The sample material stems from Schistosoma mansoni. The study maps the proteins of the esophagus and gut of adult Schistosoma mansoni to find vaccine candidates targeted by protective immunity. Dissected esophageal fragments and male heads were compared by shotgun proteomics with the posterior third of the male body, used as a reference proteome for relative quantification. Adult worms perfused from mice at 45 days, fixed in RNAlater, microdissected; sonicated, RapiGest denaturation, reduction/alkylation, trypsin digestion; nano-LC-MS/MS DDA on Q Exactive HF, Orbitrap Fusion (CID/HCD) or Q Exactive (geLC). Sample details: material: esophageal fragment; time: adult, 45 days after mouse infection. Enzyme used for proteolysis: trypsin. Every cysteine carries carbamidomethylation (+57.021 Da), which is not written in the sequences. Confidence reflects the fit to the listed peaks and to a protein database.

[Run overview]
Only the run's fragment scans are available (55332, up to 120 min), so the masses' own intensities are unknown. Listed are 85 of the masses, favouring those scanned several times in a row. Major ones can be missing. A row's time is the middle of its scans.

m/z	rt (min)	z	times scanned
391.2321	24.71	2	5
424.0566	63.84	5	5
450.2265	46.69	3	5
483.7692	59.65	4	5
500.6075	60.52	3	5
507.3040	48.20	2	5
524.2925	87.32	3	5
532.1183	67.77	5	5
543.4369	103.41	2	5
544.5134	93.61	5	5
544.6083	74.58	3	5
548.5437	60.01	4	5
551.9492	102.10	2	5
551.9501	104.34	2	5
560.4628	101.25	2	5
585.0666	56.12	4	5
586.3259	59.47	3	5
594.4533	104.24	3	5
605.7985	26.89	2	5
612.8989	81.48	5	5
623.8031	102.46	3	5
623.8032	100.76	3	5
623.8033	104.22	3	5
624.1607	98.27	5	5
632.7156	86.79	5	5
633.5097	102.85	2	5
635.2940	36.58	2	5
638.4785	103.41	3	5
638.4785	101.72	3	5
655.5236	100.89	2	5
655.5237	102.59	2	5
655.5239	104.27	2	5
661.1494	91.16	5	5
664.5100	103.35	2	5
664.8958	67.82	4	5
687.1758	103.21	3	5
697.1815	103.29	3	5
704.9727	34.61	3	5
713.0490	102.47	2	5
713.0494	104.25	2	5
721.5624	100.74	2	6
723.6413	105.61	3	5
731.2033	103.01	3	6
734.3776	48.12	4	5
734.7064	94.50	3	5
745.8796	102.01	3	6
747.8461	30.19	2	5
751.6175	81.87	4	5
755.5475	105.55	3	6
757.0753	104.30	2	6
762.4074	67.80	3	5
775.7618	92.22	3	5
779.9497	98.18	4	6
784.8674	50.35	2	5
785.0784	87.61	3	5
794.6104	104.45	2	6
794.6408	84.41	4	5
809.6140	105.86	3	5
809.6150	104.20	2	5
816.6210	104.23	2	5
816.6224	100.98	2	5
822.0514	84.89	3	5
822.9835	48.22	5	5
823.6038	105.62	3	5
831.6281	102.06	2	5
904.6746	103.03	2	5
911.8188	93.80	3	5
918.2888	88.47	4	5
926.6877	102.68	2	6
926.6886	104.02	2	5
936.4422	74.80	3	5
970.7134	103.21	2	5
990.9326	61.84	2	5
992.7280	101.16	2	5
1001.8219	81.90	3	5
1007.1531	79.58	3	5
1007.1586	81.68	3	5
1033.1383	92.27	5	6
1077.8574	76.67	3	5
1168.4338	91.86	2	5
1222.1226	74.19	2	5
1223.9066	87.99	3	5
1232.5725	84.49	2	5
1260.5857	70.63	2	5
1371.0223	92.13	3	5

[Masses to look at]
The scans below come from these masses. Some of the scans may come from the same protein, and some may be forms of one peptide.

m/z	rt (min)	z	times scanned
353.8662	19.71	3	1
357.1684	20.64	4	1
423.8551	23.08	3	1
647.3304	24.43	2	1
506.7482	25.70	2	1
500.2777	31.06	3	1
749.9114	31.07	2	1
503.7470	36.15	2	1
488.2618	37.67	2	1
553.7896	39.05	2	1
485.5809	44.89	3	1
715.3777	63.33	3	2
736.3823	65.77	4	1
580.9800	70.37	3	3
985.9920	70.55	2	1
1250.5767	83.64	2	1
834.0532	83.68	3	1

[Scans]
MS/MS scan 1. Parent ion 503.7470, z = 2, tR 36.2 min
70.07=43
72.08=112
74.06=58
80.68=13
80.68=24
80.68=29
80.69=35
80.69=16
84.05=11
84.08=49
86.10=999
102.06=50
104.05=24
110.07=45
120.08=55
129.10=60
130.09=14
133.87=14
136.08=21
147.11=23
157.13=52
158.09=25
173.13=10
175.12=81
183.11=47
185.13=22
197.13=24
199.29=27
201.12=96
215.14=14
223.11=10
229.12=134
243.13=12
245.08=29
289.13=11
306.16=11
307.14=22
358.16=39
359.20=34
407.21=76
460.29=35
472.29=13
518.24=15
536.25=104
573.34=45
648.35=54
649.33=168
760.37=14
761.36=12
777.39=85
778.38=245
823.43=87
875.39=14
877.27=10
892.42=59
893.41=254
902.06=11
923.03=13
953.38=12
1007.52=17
Peptide matches:
#1 IDELETMR (secure)
Protein: Ubiquitin carboxyl-terminal hydrolase 7 (A0A3Q0KIU5)
Peaks accounted for: [(74.06, "imm(T)"), (84.05, "imm(E-H2O)"), (86.10, "imm(L/I)"), (102.06, "imm(E)"), (104.05, "imm(M)"), (158.09, "y1-NH3"), (175.12, "y1"), (201.12, "a2"), (215.14, "int EL-CO"), (229.12, "b2"), (243.13, "int EL"), (245.08, "int DE"), (289.13, "y2-NH3"), (306.16, "y2"), (358.16, "b3"), (407.21, "y3"), (518.24, "y4-H2O"), (536.25, "y4"), (649.33, "y5"), (760.37, "y6-H2O"), (778.38, "y6"), (875.39, "y7-H2O"), (893.41, "y7")]
Probable second peptide in the scan: IASYTLPSR, charge 2, m/z 504.28; its peaks: b2 185.13, y3 359.20, y4 472.29, y5 573.34, y7 823.43

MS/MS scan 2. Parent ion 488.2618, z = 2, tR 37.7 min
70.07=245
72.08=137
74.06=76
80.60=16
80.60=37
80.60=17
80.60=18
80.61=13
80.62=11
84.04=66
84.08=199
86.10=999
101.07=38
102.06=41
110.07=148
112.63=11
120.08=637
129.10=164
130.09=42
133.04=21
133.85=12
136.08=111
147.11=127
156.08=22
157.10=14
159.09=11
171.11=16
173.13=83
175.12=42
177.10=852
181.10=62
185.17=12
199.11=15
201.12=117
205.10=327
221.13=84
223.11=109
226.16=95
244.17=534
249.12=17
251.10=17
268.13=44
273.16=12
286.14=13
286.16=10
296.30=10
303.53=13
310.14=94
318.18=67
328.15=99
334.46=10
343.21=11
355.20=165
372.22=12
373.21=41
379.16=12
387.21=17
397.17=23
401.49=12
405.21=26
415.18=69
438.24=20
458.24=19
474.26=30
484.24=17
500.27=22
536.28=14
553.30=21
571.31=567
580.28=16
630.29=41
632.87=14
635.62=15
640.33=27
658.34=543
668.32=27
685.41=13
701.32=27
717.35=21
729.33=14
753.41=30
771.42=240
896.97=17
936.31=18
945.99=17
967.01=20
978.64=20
Peptide matches:
#1 GFLSPTEPK (secure)
Protein: Ubiquitin carboxyl-terminal hydrolase 7 (A0A3Q0KIU5)
Peaks accounted for: [(70.07, "imm(P)"), (74.06, "imm(T)"), (84.04, "imm(E-H2O)"), (84.08, "imm(K-NH3)"), (86.10, "imm(L/I)"), (102.06, "imm(E)"), (120.08, "imm(F)"), (129.10, "y1-H2O"), (130.09, "y1-NH3"), (147.11, "y1"), (171.11, "int PT-CO"), (173.13, "int LS-CO"), (177.10, "a2"), (181.10, "int PT-H2O"), (199.11, "int PT"), (201.12, "int LS"), (205.10, "b2"), (226.16, "y2-H2O"), (244.17, "y2"), (268.13, "int SPT-H2O"), (286.14, "int SPT"), (286.16, "y5²⁺"), (310.14, "int PTE-H2O"), (318.18, "b3"), (328.15, "int PTE"), (355.20, "y3-H2O"), (373.21, "y3"), (387.21, "b4-H2O"), (405.21, "b4"), (415.18, "int SPTE"), (474.26, "y4"), (553.30, "y5-H2O"), (571.31, "y5"), (640.33, "y6-H2O"), (658.34, "y6"), (753.41, "y7-H2O"), (771.42, "y7")]

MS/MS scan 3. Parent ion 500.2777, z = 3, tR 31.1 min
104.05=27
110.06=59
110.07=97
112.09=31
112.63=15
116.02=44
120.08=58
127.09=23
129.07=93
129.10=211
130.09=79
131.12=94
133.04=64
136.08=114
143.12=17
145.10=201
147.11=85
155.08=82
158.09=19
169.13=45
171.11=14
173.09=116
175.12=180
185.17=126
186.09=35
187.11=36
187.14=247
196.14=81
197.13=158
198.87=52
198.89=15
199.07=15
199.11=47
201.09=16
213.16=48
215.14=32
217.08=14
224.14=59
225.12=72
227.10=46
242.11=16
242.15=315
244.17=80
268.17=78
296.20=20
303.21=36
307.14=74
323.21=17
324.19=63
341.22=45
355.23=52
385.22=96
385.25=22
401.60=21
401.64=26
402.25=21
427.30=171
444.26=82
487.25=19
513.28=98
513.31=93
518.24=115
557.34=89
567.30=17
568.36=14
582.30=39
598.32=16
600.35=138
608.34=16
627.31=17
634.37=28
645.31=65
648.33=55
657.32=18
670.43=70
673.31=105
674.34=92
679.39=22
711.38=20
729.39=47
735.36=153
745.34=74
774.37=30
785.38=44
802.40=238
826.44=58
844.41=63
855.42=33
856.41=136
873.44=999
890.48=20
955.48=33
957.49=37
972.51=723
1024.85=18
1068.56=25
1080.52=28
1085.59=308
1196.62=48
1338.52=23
Peptide matches:
#1 ATIQLVAQRPNCK (secure)
Protein: Ubiquitin carboxyl-terminal hydrolase 7 (A0A3Q0KIU5)
Peaks accounted for: [(112.09, "imm(R-NH3)"), (129.10, "y1-H2O"), (130.09, "y1-NH3"), (133.04, "imm(C(cam))"), (143.12, "int VA-CO"), (145.10, "a2"), (147.11, "y1"), (155.08, "b2-H2O"), (171.11, "int VA"), (173.09, "b2"), (185.17, "int LV-CO"), (187.14, "int TI-CO"), (197.13, "int TI-H2O"), (213.16, "int LV"), (215.14, "int TI"), (242.15, "int IQ"), (268.17, "b3-H2O"), (307.14, "y2"), (341.22, "int QLV"), (355.23, "int IQL"), (518.24, "y4"), (657.32, "y5-NH3"), (674.34, "y5"), (785.38, "y6-NH3"), (802.40, "y6"), (856.41, "y7-NH3"), (873.44, "y7"), (955.48, "y8-NH3"), (972.51, "y8"), (1068.56, "y9-NH3"), (1085.59, "y9"), (1196.62, "y10-NH3")]

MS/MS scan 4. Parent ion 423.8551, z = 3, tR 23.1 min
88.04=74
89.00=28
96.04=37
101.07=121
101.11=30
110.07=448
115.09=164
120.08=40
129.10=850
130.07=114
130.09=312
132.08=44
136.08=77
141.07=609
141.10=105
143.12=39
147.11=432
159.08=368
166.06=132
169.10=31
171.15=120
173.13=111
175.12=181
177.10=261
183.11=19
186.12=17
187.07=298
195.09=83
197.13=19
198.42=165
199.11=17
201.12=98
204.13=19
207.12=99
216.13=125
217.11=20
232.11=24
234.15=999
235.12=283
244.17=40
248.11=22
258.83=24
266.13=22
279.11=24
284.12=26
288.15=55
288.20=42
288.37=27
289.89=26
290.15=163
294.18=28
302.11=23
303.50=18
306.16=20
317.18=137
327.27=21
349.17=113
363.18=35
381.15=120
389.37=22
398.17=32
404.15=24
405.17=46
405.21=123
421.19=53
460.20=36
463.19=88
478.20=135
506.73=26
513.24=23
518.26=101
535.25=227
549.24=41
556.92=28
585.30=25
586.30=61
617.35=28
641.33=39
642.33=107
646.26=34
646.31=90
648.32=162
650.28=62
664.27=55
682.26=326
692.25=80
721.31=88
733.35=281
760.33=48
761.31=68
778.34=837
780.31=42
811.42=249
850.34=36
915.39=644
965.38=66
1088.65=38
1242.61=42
Peptide matches:
#1 ADAPHGADWDSK (secure)
Protein: Ubiquitin carboxyl-terminal hydrolase 7 (A0A3Q0KIU5)
Peaks accounted for: [(88.04, "imm(D)"), (101.11, "imm(K)"), (110.07, "imm(H)"), (129.10, "y1-H2O"), (130.09, "y1-NH3"), (141.10, "int AP-CO"), (147.11, "y1"), (159.08, "a2"), (169.10, "int AP"), (187.07, "b2"), (195.09, "int HG"), (207.12, "int PH-CO"), (216.13, "y2-H2O"), (234.15, "y2"), (235.12, "int PH"), (266.13, "int HGA"), (284.12, "int DAP"), (302.11, "int DW"), (306.16, "int APH"), (349.17, "y3"), (363.18, "int APHG"), (381.15, "int HGAD"), (421.19, "int DAPH"), (478.20, "int PHGAD"), (506.73, "y9²⁺"), (535.25, "y4"), (549.24, "b6"), (650.28, "y5"), (721.31, "y6"), (760.33, "y7-H2O"), (761.31, "y7-NH3"), (778.34, "y7"), (915.39, "y8")]

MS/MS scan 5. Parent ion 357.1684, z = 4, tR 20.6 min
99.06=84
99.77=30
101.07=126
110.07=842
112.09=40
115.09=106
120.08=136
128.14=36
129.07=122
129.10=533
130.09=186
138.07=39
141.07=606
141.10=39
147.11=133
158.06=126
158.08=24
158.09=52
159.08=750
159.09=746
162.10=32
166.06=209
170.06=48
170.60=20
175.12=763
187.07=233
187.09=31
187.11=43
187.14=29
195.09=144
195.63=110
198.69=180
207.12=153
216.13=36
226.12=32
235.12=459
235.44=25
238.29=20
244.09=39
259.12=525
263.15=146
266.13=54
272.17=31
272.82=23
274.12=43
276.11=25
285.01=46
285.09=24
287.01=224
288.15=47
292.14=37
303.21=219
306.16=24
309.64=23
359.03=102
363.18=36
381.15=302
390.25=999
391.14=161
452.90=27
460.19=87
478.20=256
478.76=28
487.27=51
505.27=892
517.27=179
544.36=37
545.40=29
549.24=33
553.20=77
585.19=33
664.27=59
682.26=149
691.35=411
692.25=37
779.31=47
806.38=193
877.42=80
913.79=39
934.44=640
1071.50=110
Compared with scan 4, the neutral mass is about 156.10 Da heavier. Recurring here: scan 4's b2 and b6. Shifted by that mass: that scan's y1 to 303.21 (y2 here), y2 to 390.25 (y3 here), y3 to 505.27 (y4 here), y4 to 691.35 (y5 here), y5 to 806.38 (y6 here).
Peptide matches:
#1 ADAPHGADWDSKR (secure)
Protein: Ubiquitin carboxyl-terminal hydrolase 7 (A0A3Q0KIU5)
Peaks accounted for: [(101.07, "int GA-CO"), (110.07, "imm(H)"), (112.09, "imm(R-NH3)"), (129.07, "int GA"), (158.09, "y1-NH3"), (159.08, "a2"), (159.09, "imm(W)"), (175.12, "y1"), (187.07, "b2"), (195.09, "int HG"), (195.63, "y3²⁺"), (207.12, "int PH-CO"), (216.13, "int SK"), (235.12, "int PH"), (244.09, "int GAD"), (266.13, "int HGA"), (292.14, "int PHG"), (303.21, "y2"), (306.16, "int APH"), (363.18, "int APHG"), (381.15, "int HGAD"), (390.25, "y3"), (478.20, "int PHGAD"), (487.27, "y4-H2O"), (505.27, "y4"), (549.24, "b6"), (691.35, "y5"), (806.38, "y6"), (877.42, "y7"), (934.44, "y8"), (1071.50, "y9")]

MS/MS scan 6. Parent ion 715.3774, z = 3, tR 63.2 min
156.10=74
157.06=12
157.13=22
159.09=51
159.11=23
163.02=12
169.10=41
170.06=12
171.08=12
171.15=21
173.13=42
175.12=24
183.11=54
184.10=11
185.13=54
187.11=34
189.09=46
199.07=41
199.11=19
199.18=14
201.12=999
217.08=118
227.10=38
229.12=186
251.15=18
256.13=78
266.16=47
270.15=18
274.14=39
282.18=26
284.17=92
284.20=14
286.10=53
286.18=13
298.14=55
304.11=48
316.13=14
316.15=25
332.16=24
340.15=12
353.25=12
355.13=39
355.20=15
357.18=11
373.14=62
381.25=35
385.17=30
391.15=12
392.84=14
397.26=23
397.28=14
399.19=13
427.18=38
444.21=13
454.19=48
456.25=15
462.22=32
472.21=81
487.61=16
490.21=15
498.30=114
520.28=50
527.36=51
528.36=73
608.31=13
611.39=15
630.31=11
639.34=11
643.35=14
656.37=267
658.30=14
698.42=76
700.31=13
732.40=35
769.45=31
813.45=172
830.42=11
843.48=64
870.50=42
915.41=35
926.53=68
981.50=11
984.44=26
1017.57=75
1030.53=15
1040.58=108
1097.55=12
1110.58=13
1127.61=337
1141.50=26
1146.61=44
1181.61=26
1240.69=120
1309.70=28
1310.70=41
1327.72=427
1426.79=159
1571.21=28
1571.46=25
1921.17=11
Peptide matches:
#1 DISESSVVSLSNIDSITLHK (secure)
Protein: Ubiquitin carboxyl-terminal hydrolase 7 (A0A3Q0KIU5)
Peaks accounted for: [(159.11, "int SV-CO"), (169.10, "int SV-H2O"), (187.11, "int SV"), (189.09, "int SE-CO"), (199.07, "int SE-H2O"), (201.12, "a2"), (217.08, "int SE"), (229.12, "b2"), (251.15, "int LH"), (256.13, "int SSV-H2O"), (266.16, "y2-H2O"), (274.14, "int SSV"), (284.17, "y2"), (286.10, "int SES-H2O"), (286.18, "int SVV"), (298.14, "b3-H2O"), (304.11, "int SES"), (316.15, "b3"), (391.15, "int SESS"), (397.26, "y3"), (427.18, "b4-H2O"), (498.30, "y4"), (611.39, "y5"), (698.42, "y6"), (700.31, "b7-H2O"), (813.45, "y7"), (926.53, "y8"), (1040.58, "y9"), (1110.58, "y10-NH3"), (1127.61, "y10"), (1240.69, "y11"), (1309.70, "y12-H2O"), (1310.70, "y12-NH3"), (1327.72, "y12"), (1426.79, "y13")]
Probable second peptide in the scan: ALVEFTLPPSSLR, charge 2, m/z 715.41; its peaks: y1 175.12, b2 185.13, b3 284.20, y6 656.37, y7 769.45, y8 870.50, y9 1017.57, y10 1146.61

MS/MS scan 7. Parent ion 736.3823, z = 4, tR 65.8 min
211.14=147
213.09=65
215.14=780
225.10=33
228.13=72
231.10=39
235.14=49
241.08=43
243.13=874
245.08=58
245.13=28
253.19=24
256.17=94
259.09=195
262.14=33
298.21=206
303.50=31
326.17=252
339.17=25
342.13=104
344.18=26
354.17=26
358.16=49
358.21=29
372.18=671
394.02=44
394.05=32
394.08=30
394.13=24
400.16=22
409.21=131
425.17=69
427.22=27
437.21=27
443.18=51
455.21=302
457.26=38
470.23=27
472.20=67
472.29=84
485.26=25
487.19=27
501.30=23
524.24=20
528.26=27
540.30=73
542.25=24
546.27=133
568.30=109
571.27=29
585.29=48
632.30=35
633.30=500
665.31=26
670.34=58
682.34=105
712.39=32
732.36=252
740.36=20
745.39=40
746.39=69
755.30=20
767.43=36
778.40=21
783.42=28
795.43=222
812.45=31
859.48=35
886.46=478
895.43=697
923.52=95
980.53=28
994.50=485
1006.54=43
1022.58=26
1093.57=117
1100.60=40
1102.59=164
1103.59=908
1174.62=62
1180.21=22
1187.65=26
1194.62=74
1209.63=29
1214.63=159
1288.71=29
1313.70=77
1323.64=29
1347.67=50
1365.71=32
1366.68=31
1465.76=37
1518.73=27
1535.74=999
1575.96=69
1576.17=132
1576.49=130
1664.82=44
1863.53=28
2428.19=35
Peptide matches:
#1 IEEIPLDEINLKPDETVVYVSHFDK (secure)
Protein: Ubiquitin carboxyl-terminal hydrolase 7 (A0A3Q0KIU5)
Peaks accounted for: [(211.14, "int IP"), (213.09, "int PD"), (215.14, "a2"), (225.10, "int SH"), (228.13, "int IN"), (231.10, "int ET"), (241.08, "int EE-H2O"), (243.13, "b2"), (245.08, "int DE"), (259.09, "int EE"), (262.14, "y2"), (326.17, "int PLD"), (342.13, "int PDE"), (344.18, "a3"), (354.17, "b3-H2O"), (358.16, "int LDE"), (372.18, "b3"), (400.16, "int HFD"), (409.21, "y3"), (443.18, "int PDET"), (455.21, "int PLDE"), (457.26, "a4"), (470.23, "int KPDE"), (472.20, "int DEIN"), (485.26, "b4"), (487.19, "int SHFD"), (542.25, "int PDETV"), (546.27, "y4"), (568.30, "int PLDEI"), (633.30, "y5"), (682.34, "int PLDEIN"), (732.36, "y6"), (895.43, "y7"), (994.50, "y8"), (1093.57, "y9"), (1194.62, "y10"), (1535.74, "y13")]

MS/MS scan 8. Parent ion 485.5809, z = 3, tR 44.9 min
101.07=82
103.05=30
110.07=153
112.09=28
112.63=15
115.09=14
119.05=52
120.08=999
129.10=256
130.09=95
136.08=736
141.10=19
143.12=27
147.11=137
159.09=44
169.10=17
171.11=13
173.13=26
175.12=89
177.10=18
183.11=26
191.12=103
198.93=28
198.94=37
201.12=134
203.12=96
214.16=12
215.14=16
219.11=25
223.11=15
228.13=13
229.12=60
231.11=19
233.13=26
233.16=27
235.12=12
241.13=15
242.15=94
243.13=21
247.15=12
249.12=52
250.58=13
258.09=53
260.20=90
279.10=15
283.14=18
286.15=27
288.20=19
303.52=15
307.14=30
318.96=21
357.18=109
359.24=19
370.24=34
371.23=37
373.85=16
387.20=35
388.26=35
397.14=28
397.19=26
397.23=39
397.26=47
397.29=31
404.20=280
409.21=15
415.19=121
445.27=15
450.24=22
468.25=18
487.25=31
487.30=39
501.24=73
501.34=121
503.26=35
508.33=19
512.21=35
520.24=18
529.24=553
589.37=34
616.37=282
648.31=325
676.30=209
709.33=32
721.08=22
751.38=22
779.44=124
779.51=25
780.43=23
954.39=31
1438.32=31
Peptide matches:
#1 REENFYDIQLK (secure)
Protein: Ubiquitin carboxyl-terminal hydrolase 7 (A0A3Q0KIU5)
Peaks accounted for: [(101.07, "imm(Q)"), (112.09, "imm(R-NH3)"), (120.08, "imm(F)"), (129.10, "y1-H2O"), (130.09, "y1-NH3"), (136.08, "imm(Y)"), (147.11, "y1"), (201.12, "int DI-CO"), (214.16, "int IQ-CO"), (229.12, "int DI"), (242.15, "int IQ"), (260.20, "y2"), (279.10, "int YD"), (286.15, "b2"), (357.18, "int DIQ"), (370.24, "y3-H2O"), (371.23, "y3-NH3"), (387.20, "a3"), (388.26, "y3"), (397.19, "b3-H2O"), (415.19, "b3"), (501.24, "a4"), (501.34, "y4"), (512.21, "b4-NH3"), (520.24, "int YDIQ"), (529.24, "b4"), (616.37, "y5"), (648.31, "a5"), (676.30, "b5"), (779.44, "y6"), (954.39, "b7")]

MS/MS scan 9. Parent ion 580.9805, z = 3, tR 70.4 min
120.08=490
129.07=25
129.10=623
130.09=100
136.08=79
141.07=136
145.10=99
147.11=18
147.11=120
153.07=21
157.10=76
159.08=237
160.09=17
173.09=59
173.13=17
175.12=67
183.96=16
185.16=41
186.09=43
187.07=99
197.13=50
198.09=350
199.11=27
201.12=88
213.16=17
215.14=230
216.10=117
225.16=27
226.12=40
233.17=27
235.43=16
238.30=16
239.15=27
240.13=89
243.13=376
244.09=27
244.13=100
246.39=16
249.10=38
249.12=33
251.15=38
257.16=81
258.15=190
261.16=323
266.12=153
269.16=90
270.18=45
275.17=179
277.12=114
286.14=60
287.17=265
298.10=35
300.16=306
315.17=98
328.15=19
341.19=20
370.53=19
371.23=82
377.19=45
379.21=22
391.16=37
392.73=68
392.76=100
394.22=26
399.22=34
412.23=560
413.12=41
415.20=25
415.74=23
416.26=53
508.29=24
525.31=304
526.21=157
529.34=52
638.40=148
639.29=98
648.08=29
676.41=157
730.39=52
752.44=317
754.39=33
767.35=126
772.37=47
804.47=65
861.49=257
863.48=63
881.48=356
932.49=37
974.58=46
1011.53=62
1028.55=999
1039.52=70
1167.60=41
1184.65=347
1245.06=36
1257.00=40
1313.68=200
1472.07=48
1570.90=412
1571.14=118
Peptide matches:
#1 ASGVIEGVFENILHQK (secure)
Protein: Ubiquitin carboxyl-terminal hydrolase 7 (A0A3Q0KIU5)
Peaks accounted for: [(120.08, "imm(F)"), (129.10, "y1-H2O"), (130.09, "y1-NH3"), (141.07, "b2-H2O"), (147.11, "y1"), (157.10, "int GV"), (159.08, "b2"), (185.16, "int VI-CO"), (187.07, "int EG"), (198.09, "b3-H2O"), (213.16, "int VI"), (215.14, "int IE-CO"), (216.10, "b3"), (226.12, "int SGV-H2O"), (243.13, "int IE"), (244.09, "int EN"), (244.13, "int SGV"), (249.12, "int FE-CO"), (251.15, "int LH"), (257.16, "y2-H2O"), (258.15, "y2-NH3"), (266.12, "int HQ"), (270.18, "int GVI"), (275.17, "y2"), (277.12, "int FE"), (286.14, "int EGV"), (287.17, "a4"), (300.16, "int IEG"), (315.17, "b4"), (379.21, "int LHQ"), (391.16, "int FEN"), (394.22, "y3-H2O"), (399.22, "int GVIE"), (412.23, "y3"), (508.29, "y4-NH3"), (525.31, "y4"), (638.40, "y5"), (752.44, "y6"), (863.48, "y7-H2O"), (881.48, "y7"), (1011.53, "y8-NH3"), (1028.55, "y8"), (1184.65, "y10"), (1313.68, "y11")]
Probable second peptide in the scan: CHDLLQIGQFLIQR, charge 3, m/z 580.98; its peaks: y1 175.12, b2 298.10, b3 413.12, y3 416.26, b4 526.21, y4 529.34, b5 639.29, y5 676.41, b6 767.35, y6 804.47, y7 861.49, y8 974.58

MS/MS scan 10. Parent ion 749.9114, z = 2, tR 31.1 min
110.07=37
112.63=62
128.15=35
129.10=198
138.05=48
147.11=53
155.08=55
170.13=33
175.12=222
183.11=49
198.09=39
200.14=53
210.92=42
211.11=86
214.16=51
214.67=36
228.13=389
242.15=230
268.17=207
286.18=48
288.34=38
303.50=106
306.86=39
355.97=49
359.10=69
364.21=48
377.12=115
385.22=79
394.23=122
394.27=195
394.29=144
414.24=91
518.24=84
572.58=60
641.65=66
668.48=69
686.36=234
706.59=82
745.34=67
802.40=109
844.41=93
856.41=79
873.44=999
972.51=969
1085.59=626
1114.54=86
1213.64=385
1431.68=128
Same neutral mass as scan 3, in a different charge state and at about the same time. The peaks in common include that scan's y1, y4, y6, y7, y8 and y9.
Peptide matches:
#1 ATIQLVAQRPNCK (secure)
Protein: Ubiquitin carboxyl-terminal hydrolase 7 (A0A3Q0KIU5)
Peaks accounted for: [(129.10, "y1-H2O"), (147.11, "y1"), (155.08, "b2-H2O"), (214.16, "int IQ-CO"), (242.15, "int IQ"), (268.17, "b3-H2O"), (286.18, "b3"), (414.24, "b4"), (518.24, "y4"), (802.40, "y6"), (856.41, "y7-NH3"), (873.44, "y7"), (972.51, "y8"), (1085.59, "y9"), (1213.64, "y10")]

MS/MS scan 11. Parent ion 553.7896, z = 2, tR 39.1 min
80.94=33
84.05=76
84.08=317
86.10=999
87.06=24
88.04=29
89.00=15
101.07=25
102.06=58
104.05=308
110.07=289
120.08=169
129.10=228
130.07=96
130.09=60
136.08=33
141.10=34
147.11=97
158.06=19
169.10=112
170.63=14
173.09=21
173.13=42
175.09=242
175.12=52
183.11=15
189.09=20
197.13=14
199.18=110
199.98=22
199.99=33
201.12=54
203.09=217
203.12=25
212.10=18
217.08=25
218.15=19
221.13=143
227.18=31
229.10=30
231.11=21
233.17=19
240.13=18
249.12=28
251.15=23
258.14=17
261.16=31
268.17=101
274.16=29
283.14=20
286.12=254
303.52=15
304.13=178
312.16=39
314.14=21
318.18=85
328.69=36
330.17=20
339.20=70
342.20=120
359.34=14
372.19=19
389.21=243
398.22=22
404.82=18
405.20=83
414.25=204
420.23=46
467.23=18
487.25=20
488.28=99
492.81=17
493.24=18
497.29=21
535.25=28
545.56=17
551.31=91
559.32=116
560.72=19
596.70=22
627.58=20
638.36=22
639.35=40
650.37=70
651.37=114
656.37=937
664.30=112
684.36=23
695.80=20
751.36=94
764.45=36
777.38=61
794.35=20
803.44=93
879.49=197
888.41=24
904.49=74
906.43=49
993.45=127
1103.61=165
Peptide matches:
#1 MATFPAVAGNK (secure)
Protein: Ubiquitin carboxyl-terminal hydrolase 7 (A0A3Q0KIU5)
Peaks accounted for: [(84.08, "imm(K-NH3)"), (87.06, "imm(N)"), (104.05, "imm(M)"), (120.08, "imm(F)"), (129.10, "y1-H2O"), (130.09, "y1-NH3"), (147.11, "y1"), (175.09, "a2"), (203.09, "b2"), (261.16, "y2"), (268.17, "int PAV"), (286.12, "b3-H2O"), (304.13, "b3"), (318.18, "y3"), (328.69, "y7²⁺"), (339.20, "int PAVA"), (372.19, "y4-NH3"), (389.21, "y4"), (488.28, "y5"), (559.32, "y6"), (639.35, "y7-NH3"), (656.37, "y7"), (803.44, "y8"), (904.49, "y9")]
Probable second peptide in the scan: LLDIVHPAAR, charge 2, m/z 552.83; its peaks: y1 175.12, b2 227.18, b3 342.20, y4 414.25, y5 551.31, y6 650.37

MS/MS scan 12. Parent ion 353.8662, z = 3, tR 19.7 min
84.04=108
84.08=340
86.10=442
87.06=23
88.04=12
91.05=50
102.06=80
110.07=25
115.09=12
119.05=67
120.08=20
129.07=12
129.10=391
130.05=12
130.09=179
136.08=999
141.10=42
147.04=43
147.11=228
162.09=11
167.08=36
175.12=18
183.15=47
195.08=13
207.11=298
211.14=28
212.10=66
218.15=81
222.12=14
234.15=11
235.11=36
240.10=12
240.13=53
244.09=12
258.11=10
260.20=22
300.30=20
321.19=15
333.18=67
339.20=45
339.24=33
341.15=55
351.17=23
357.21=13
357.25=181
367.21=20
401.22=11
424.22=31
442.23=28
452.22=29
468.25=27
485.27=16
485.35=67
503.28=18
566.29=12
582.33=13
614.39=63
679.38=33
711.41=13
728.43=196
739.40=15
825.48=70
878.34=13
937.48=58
Peptide matches:
#1 YAPNEKPIK (secure)
Protein: Ubiquitin carboxyl-terminal hydrolase 7 (A0A3Q0KIU5)
Peaks accounted for: [(84.04, "imm(E-H2O)"), (84.08, "imm(K-NH3)"), (86.10, "imm(L/I)"), (87.06, "imm(N)"), (102.06, "imm(E)"), (129.10, "y1-H2O"), (130.09, "y1-NH3"), (136.08, "imm(Y)"), (147.11, "y1"), (183.15, "int PI-CO"), (207.11, "a2"), (211.14, "int PI"), (212.10, "int PN"), (235.11, "b2"), (244.09, "int NE"), (260.20, "y2"), (339.24, "y3-H2O"), (341.15, "int PNE"), (357.25, "y3"), (485.35, "y4"), (566.29, "int PNEKP"), (614.39, "y5"), (679.38, "int PNEKPI"), (711.41, "y6-NH3"), (728.43, "y6"), (825.48, "y7")]

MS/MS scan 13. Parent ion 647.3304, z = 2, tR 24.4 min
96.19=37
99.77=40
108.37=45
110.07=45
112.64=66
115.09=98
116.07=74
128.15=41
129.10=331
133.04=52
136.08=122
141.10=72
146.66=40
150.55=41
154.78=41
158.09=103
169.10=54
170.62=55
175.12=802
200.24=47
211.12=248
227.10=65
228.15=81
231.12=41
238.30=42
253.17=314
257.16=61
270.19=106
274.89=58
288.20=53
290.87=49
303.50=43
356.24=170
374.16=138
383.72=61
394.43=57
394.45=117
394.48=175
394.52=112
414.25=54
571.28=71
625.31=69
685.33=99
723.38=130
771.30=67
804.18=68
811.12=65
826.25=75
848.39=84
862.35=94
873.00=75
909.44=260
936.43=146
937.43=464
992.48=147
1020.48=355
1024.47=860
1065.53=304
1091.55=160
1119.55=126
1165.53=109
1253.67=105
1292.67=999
Peptide matches:
#1 IRDGENYTAVR (secure)
Protein: Ubiquitin carboxyl-terminal hydrolase 7 (A0A3Q0KIU5)
Peaks accounted for: [(136.08, "imm(Y)"), (158.09, "y1-NH3"), (175.12, "y1"), (253.17, "b2-NH3"), (257.16, "y2-NH3"), (270.19, "b2"), (571.28, "b5"), (685.33, "b6"), (723.38, "y6"), (848.39, "b7"), (909.44, "y8"), (992.48, "a9"), (1020.48, "b9"), (1024.47, "y9"), (1091.55, "a10"), (1119.55, "b10")]

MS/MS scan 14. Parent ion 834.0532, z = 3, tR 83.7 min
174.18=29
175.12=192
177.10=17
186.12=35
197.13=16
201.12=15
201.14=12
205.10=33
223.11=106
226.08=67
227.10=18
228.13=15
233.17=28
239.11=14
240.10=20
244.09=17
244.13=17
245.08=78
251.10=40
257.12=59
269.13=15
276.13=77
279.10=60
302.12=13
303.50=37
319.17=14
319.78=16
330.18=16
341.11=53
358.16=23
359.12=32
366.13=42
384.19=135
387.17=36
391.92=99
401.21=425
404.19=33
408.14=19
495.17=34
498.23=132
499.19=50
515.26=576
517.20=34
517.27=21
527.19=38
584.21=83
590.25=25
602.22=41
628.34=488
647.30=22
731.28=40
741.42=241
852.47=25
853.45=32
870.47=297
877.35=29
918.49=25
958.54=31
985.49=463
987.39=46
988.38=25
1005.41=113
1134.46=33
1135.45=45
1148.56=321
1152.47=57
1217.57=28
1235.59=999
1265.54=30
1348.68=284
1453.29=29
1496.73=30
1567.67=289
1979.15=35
Peptide matches:
#1 ENDWGFQQFISYDELLNPER (secure)
Protein: Ubiquitin carboxyl-terminal hydrolase 7 (A0A3Q0KIU5)
Peaks accounted for: [(175.12, "y1"), (177.10, "int GF-CO"), (201.12, "int IS"), (205.10, "int GF"), (223.11, "int SY-CO"), (226.08, "b2-H2O"), (227.10, "int PE"), (228.13, "int LN"), (244.09, "b2"), (245.08, "int DE"), (251.10, "int SY"), (257.12, "int QQ"), (276.13, "int FQ"), (279.10, "int YD"), (302.12, "int DW"), (341.11, "b3-H2O"), (358.16, "int DEL"), (359.12, "b3"), (366.13, "int SYD"), (384.19, "y3-NH3"), (401.21, "y3"), (404.19, "int FQQ"), (408.14, "int YDE"), (495.17, "int SYDE"), (498.23, "y4-NH3"), (515.26, "y4"), (517.27, "int QQFI"), (527.19, "b4-H2O"), (584.21, "b5-H2O"), (602.22, "b5"), (628.34, "y5"), (731.28, "b6-H2O"), (741.42, "y6"), (870.47, "y7"), (877.35, "b7"), (985.49, "y8"), (987.39, "b8-H2O"), (988.38, "b8-NH3"), (1005.41, "b8"), (1134.46, "b9-H2O"), (1135.45, "b9-NH3"), (1148.56, "y9"), (1152.47, "b9"), (1235.59, "y10"), (1348.68, "y11")]

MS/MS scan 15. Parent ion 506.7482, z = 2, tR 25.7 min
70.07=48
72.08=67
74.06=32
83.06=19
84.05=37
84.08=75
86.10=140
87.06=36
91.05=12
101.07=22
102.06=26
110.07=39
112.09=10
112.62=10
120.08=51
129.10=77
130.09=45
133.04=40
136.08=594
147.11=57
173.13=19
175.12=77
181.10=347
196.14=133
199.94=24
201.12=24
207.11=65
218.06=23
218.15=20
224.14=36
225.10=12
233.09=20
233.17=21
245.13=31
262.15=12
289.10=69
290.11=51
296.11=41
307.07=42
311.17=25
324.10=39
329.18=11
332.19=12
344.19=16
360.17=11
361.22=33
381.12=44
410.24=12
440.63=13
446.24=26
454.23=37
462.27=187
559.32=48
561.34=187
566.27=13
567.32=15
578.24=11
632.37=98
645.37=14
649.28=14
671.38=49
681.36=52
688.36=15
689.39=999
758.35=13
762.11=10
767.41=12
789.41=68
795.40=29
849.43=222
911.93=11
Peptide matches:
#1 YCGAVTVSR (secure)
Protein: Ubiquitin carboxyl-terminal hydrolase 7 (A0A3Q0KIU5)
Peaks accounted for: [(72.08, "imm(V)"), (74.06, "imm(T)"), (112.09, "imm(R-NH3)"), (133.04, "imm(C(cam))"), (136.08, "imm(Y)"), (173.13, "int VT-CO"), (175.12, "y1"), (201.12, "int VT"), (218.06, "int CG"), (245.13, "y2-NH3"), (262.15, "y2"), (289.10, "int CGA"), (296.11, "a2"), (324.10, "b2"), (329.18, "int GAVT"), (344.19, "y3-NH3"), (361.22, "y3"), (381.12, "b3"), (462.27, "y4"), (561.34, "y5"), (632.37, "y6"), (671.38, "y7-H2O"), (689.39, "y7"), (849.43, "y8")]

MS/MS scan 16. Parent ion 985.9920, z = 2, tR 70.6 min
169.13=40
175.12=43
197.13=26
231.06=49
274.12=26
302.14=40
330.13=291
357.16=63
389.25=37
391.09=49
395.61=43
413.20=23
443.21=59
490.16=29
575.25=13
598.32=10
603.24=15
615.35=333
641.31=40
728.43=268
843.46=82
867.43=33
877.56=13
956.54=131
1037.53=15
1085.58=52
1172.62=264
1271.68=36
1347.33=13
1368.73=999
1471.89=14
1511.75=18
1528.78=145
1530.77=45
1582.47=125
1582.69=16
Peptide matches:
#1 DDVLCPVSEIDIPETLR (secure)
Protein: Ubiquitin carboxyl-terminal hydrolase 7 (A0A3Q0KIU5)
Peaks accounted for: [(169.13, "int PV-CO"), (175.12, "y1"), (197.13, "int PV"), (231.06, "b2"), (274.12, "int LC"), (302.14, "a3"), (330.13, "b3"), (357.16, "int CPV"), (389.25, "y3"), (413.20, "int PVSE"), (443.21, "b4"), (575.25, "a5"), (598.32, "y5-NH3"), (603.24, "b5"), (615.35, "y5"), (641.31, "int PVSEID"), (728.43, "y6"), (843.46, "y7"), (956.54, "y8"), (1085.58, "y9"), (1172.62, "y10"), (1271.68, "y11"), (1368.73, "y12"), (1511.75, "y13-NH3"), (1528.78, "y13")]

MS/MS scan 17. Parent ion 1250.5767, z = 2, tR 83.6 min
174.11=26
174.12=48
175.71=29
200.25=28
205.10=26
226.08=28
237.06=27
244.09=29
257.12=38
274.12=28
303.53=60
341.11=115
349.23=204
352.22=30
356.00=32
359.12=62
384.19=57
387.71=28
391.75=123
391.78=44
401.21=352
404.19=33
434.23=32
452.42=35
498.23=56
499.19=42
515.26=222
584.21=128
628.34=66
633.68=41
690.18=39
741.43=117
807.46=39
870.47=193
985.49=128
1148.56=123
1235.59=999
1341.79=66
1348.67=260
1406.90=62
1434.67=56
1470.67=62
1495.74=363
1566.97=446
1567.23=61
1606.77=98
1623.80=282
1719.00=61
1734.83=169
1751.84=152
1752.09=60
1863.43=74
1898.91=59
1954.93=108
Same neutral mass as scan 14, at another charge and at about the same time. Shared peaks include scan 14's y4, y5, y6, y7, y8, y9, y10 and y11.
Peptide matches:
#1 ENDWGFQQFISYDELLNPER (secure)
Protein: Ubiquitin carboxyl-terminal hydrolase 7 (A0A3Q0KIU5)
Peaks accounted for: [(205.10, "int GF"), (226.08, "b2-H2O"), (244.09, "b2"), (257.12, "int QQ"), (341.11, "b3-H2O"), (359.12, "b3"), (384.19, "y3-NH3"), (401.21, "y3"), (404.19, "int FQQ"), (498.23, "y4-NH3"), (515.26, "y4"), (584.21, "b5-H2O"), (628.34, "y5"), (741.43, "y6"), (870.47, "y7"), (985.49, "y8"), (1148.56, "y9"), (1235.59, "y10"), (1348.67, "y11"), (1495.74, "y12"), (1606.77, "y13-NH3"), (1623.80, "y13"), (1734.83, "y14-NH3"), (1751.84, "y14"), (1898.91, "y15")]

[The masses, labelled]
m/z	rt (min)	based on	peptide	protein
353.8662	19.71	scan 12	YAPNEKPIK	Ubiquitin carboxyl-terminal hydrolase 7 (A0A3Q0KIU5)
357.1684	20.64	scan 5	ADAPHGADWDSKR	Ubiquitin carboxyl-terminal hydrolase 7 (A0A3Q0KIU5)
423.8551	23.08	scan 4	ADAPHGADWDSK	Ubiquitin carboxyl-terminal hydrolase 7 (A0A3Q0KIU5)
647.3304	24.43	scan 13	IRDGENYTAVR	Ubiquitin carboxyl-terminal hydrolase 7 (A0A3Q0KIU5)
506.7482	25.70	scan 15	YCGAVTVSR	Ubiquitin carboxyl-terminal hydrolase 7 (A0A3Q0KIU5)
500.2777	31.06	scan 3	ATIQLVAQRPNCK	Ubiquitin carboxyl-terminal hydrolase 7 (A0A3Q0KIU5)
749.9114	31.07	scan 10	ATIQLVAQRPNCK	Ubiquitin carboxyl-terminal hydrolase 7 (A0A3Q0KIU5)
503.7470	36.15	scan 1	IDELETMR	Ubiquitin carboxyl-terminal hydrolase 7 (A0A3Q0KIU5)
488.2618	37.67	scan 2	GFLSPTEPK	Ubiquitin carboxyl-terminal hydrolase 7 (A0A3Q0KIU5)
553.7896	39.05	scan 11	MATFPAVAGNK	Ubiquitin carboxyl-terminal hydrolase 7 (A0A3Q0KIU5)
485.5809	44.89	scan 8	REENFYDIQLK	Ubiquitin carboxyl-terminal hydrolase 7 (A0A3Q0KIU5)
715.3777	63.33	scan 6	DISESSVVSLSNIDSITLHK	Ubiquitin carboxyl-terminal hydrolase 7 (A0A3Q0KIU5)
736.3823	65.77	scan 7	IEEIPLDEINLKPDETVVYVSHFDK	Ubiquitin carboxyl-terminal hydrolase 7 (A0A3Q0KIU5)
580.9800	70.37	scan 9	ASGVIEGVFENILHQK	Ubiquitin carboxyl-terminal hydrolase 7 (A0A3Q0KIU5)
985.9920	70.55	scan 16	DDVLCPVSEIDIPETLR	Ubiquitin carboxyl-terminal hydrolase 7 (A0A3Q0KIU5)
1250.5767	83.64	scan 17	ENDWGFQQFISYDELLNPER	Ubiquitin carboxyl-terminal hydrolase 7 (A0A3Q0KIU5)
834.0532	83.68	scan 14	ENDWGFQQFISYDELLNPER	Ubiquitin carboxyl-terminal hydrolase 7 (A0A3Q0KIU5)

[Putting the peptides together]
- Scans 1, 2, 3, 4, 5, 6, 7, 8, 9, 10, 11, 12, 13, 14, 15, 16 and 17: 15 peptides of Ubiquitin carboxyl-terminal hydrolase 7 (A0A3Q0KIU5). These scans cover residues 93-108, 166-178, 192-220, 231-243, 377-387, 555-571, 868-898, 1156-1164, 1187-1194, 1286-1310, 1324-1334 and 1401-1409 of its 1412 residues.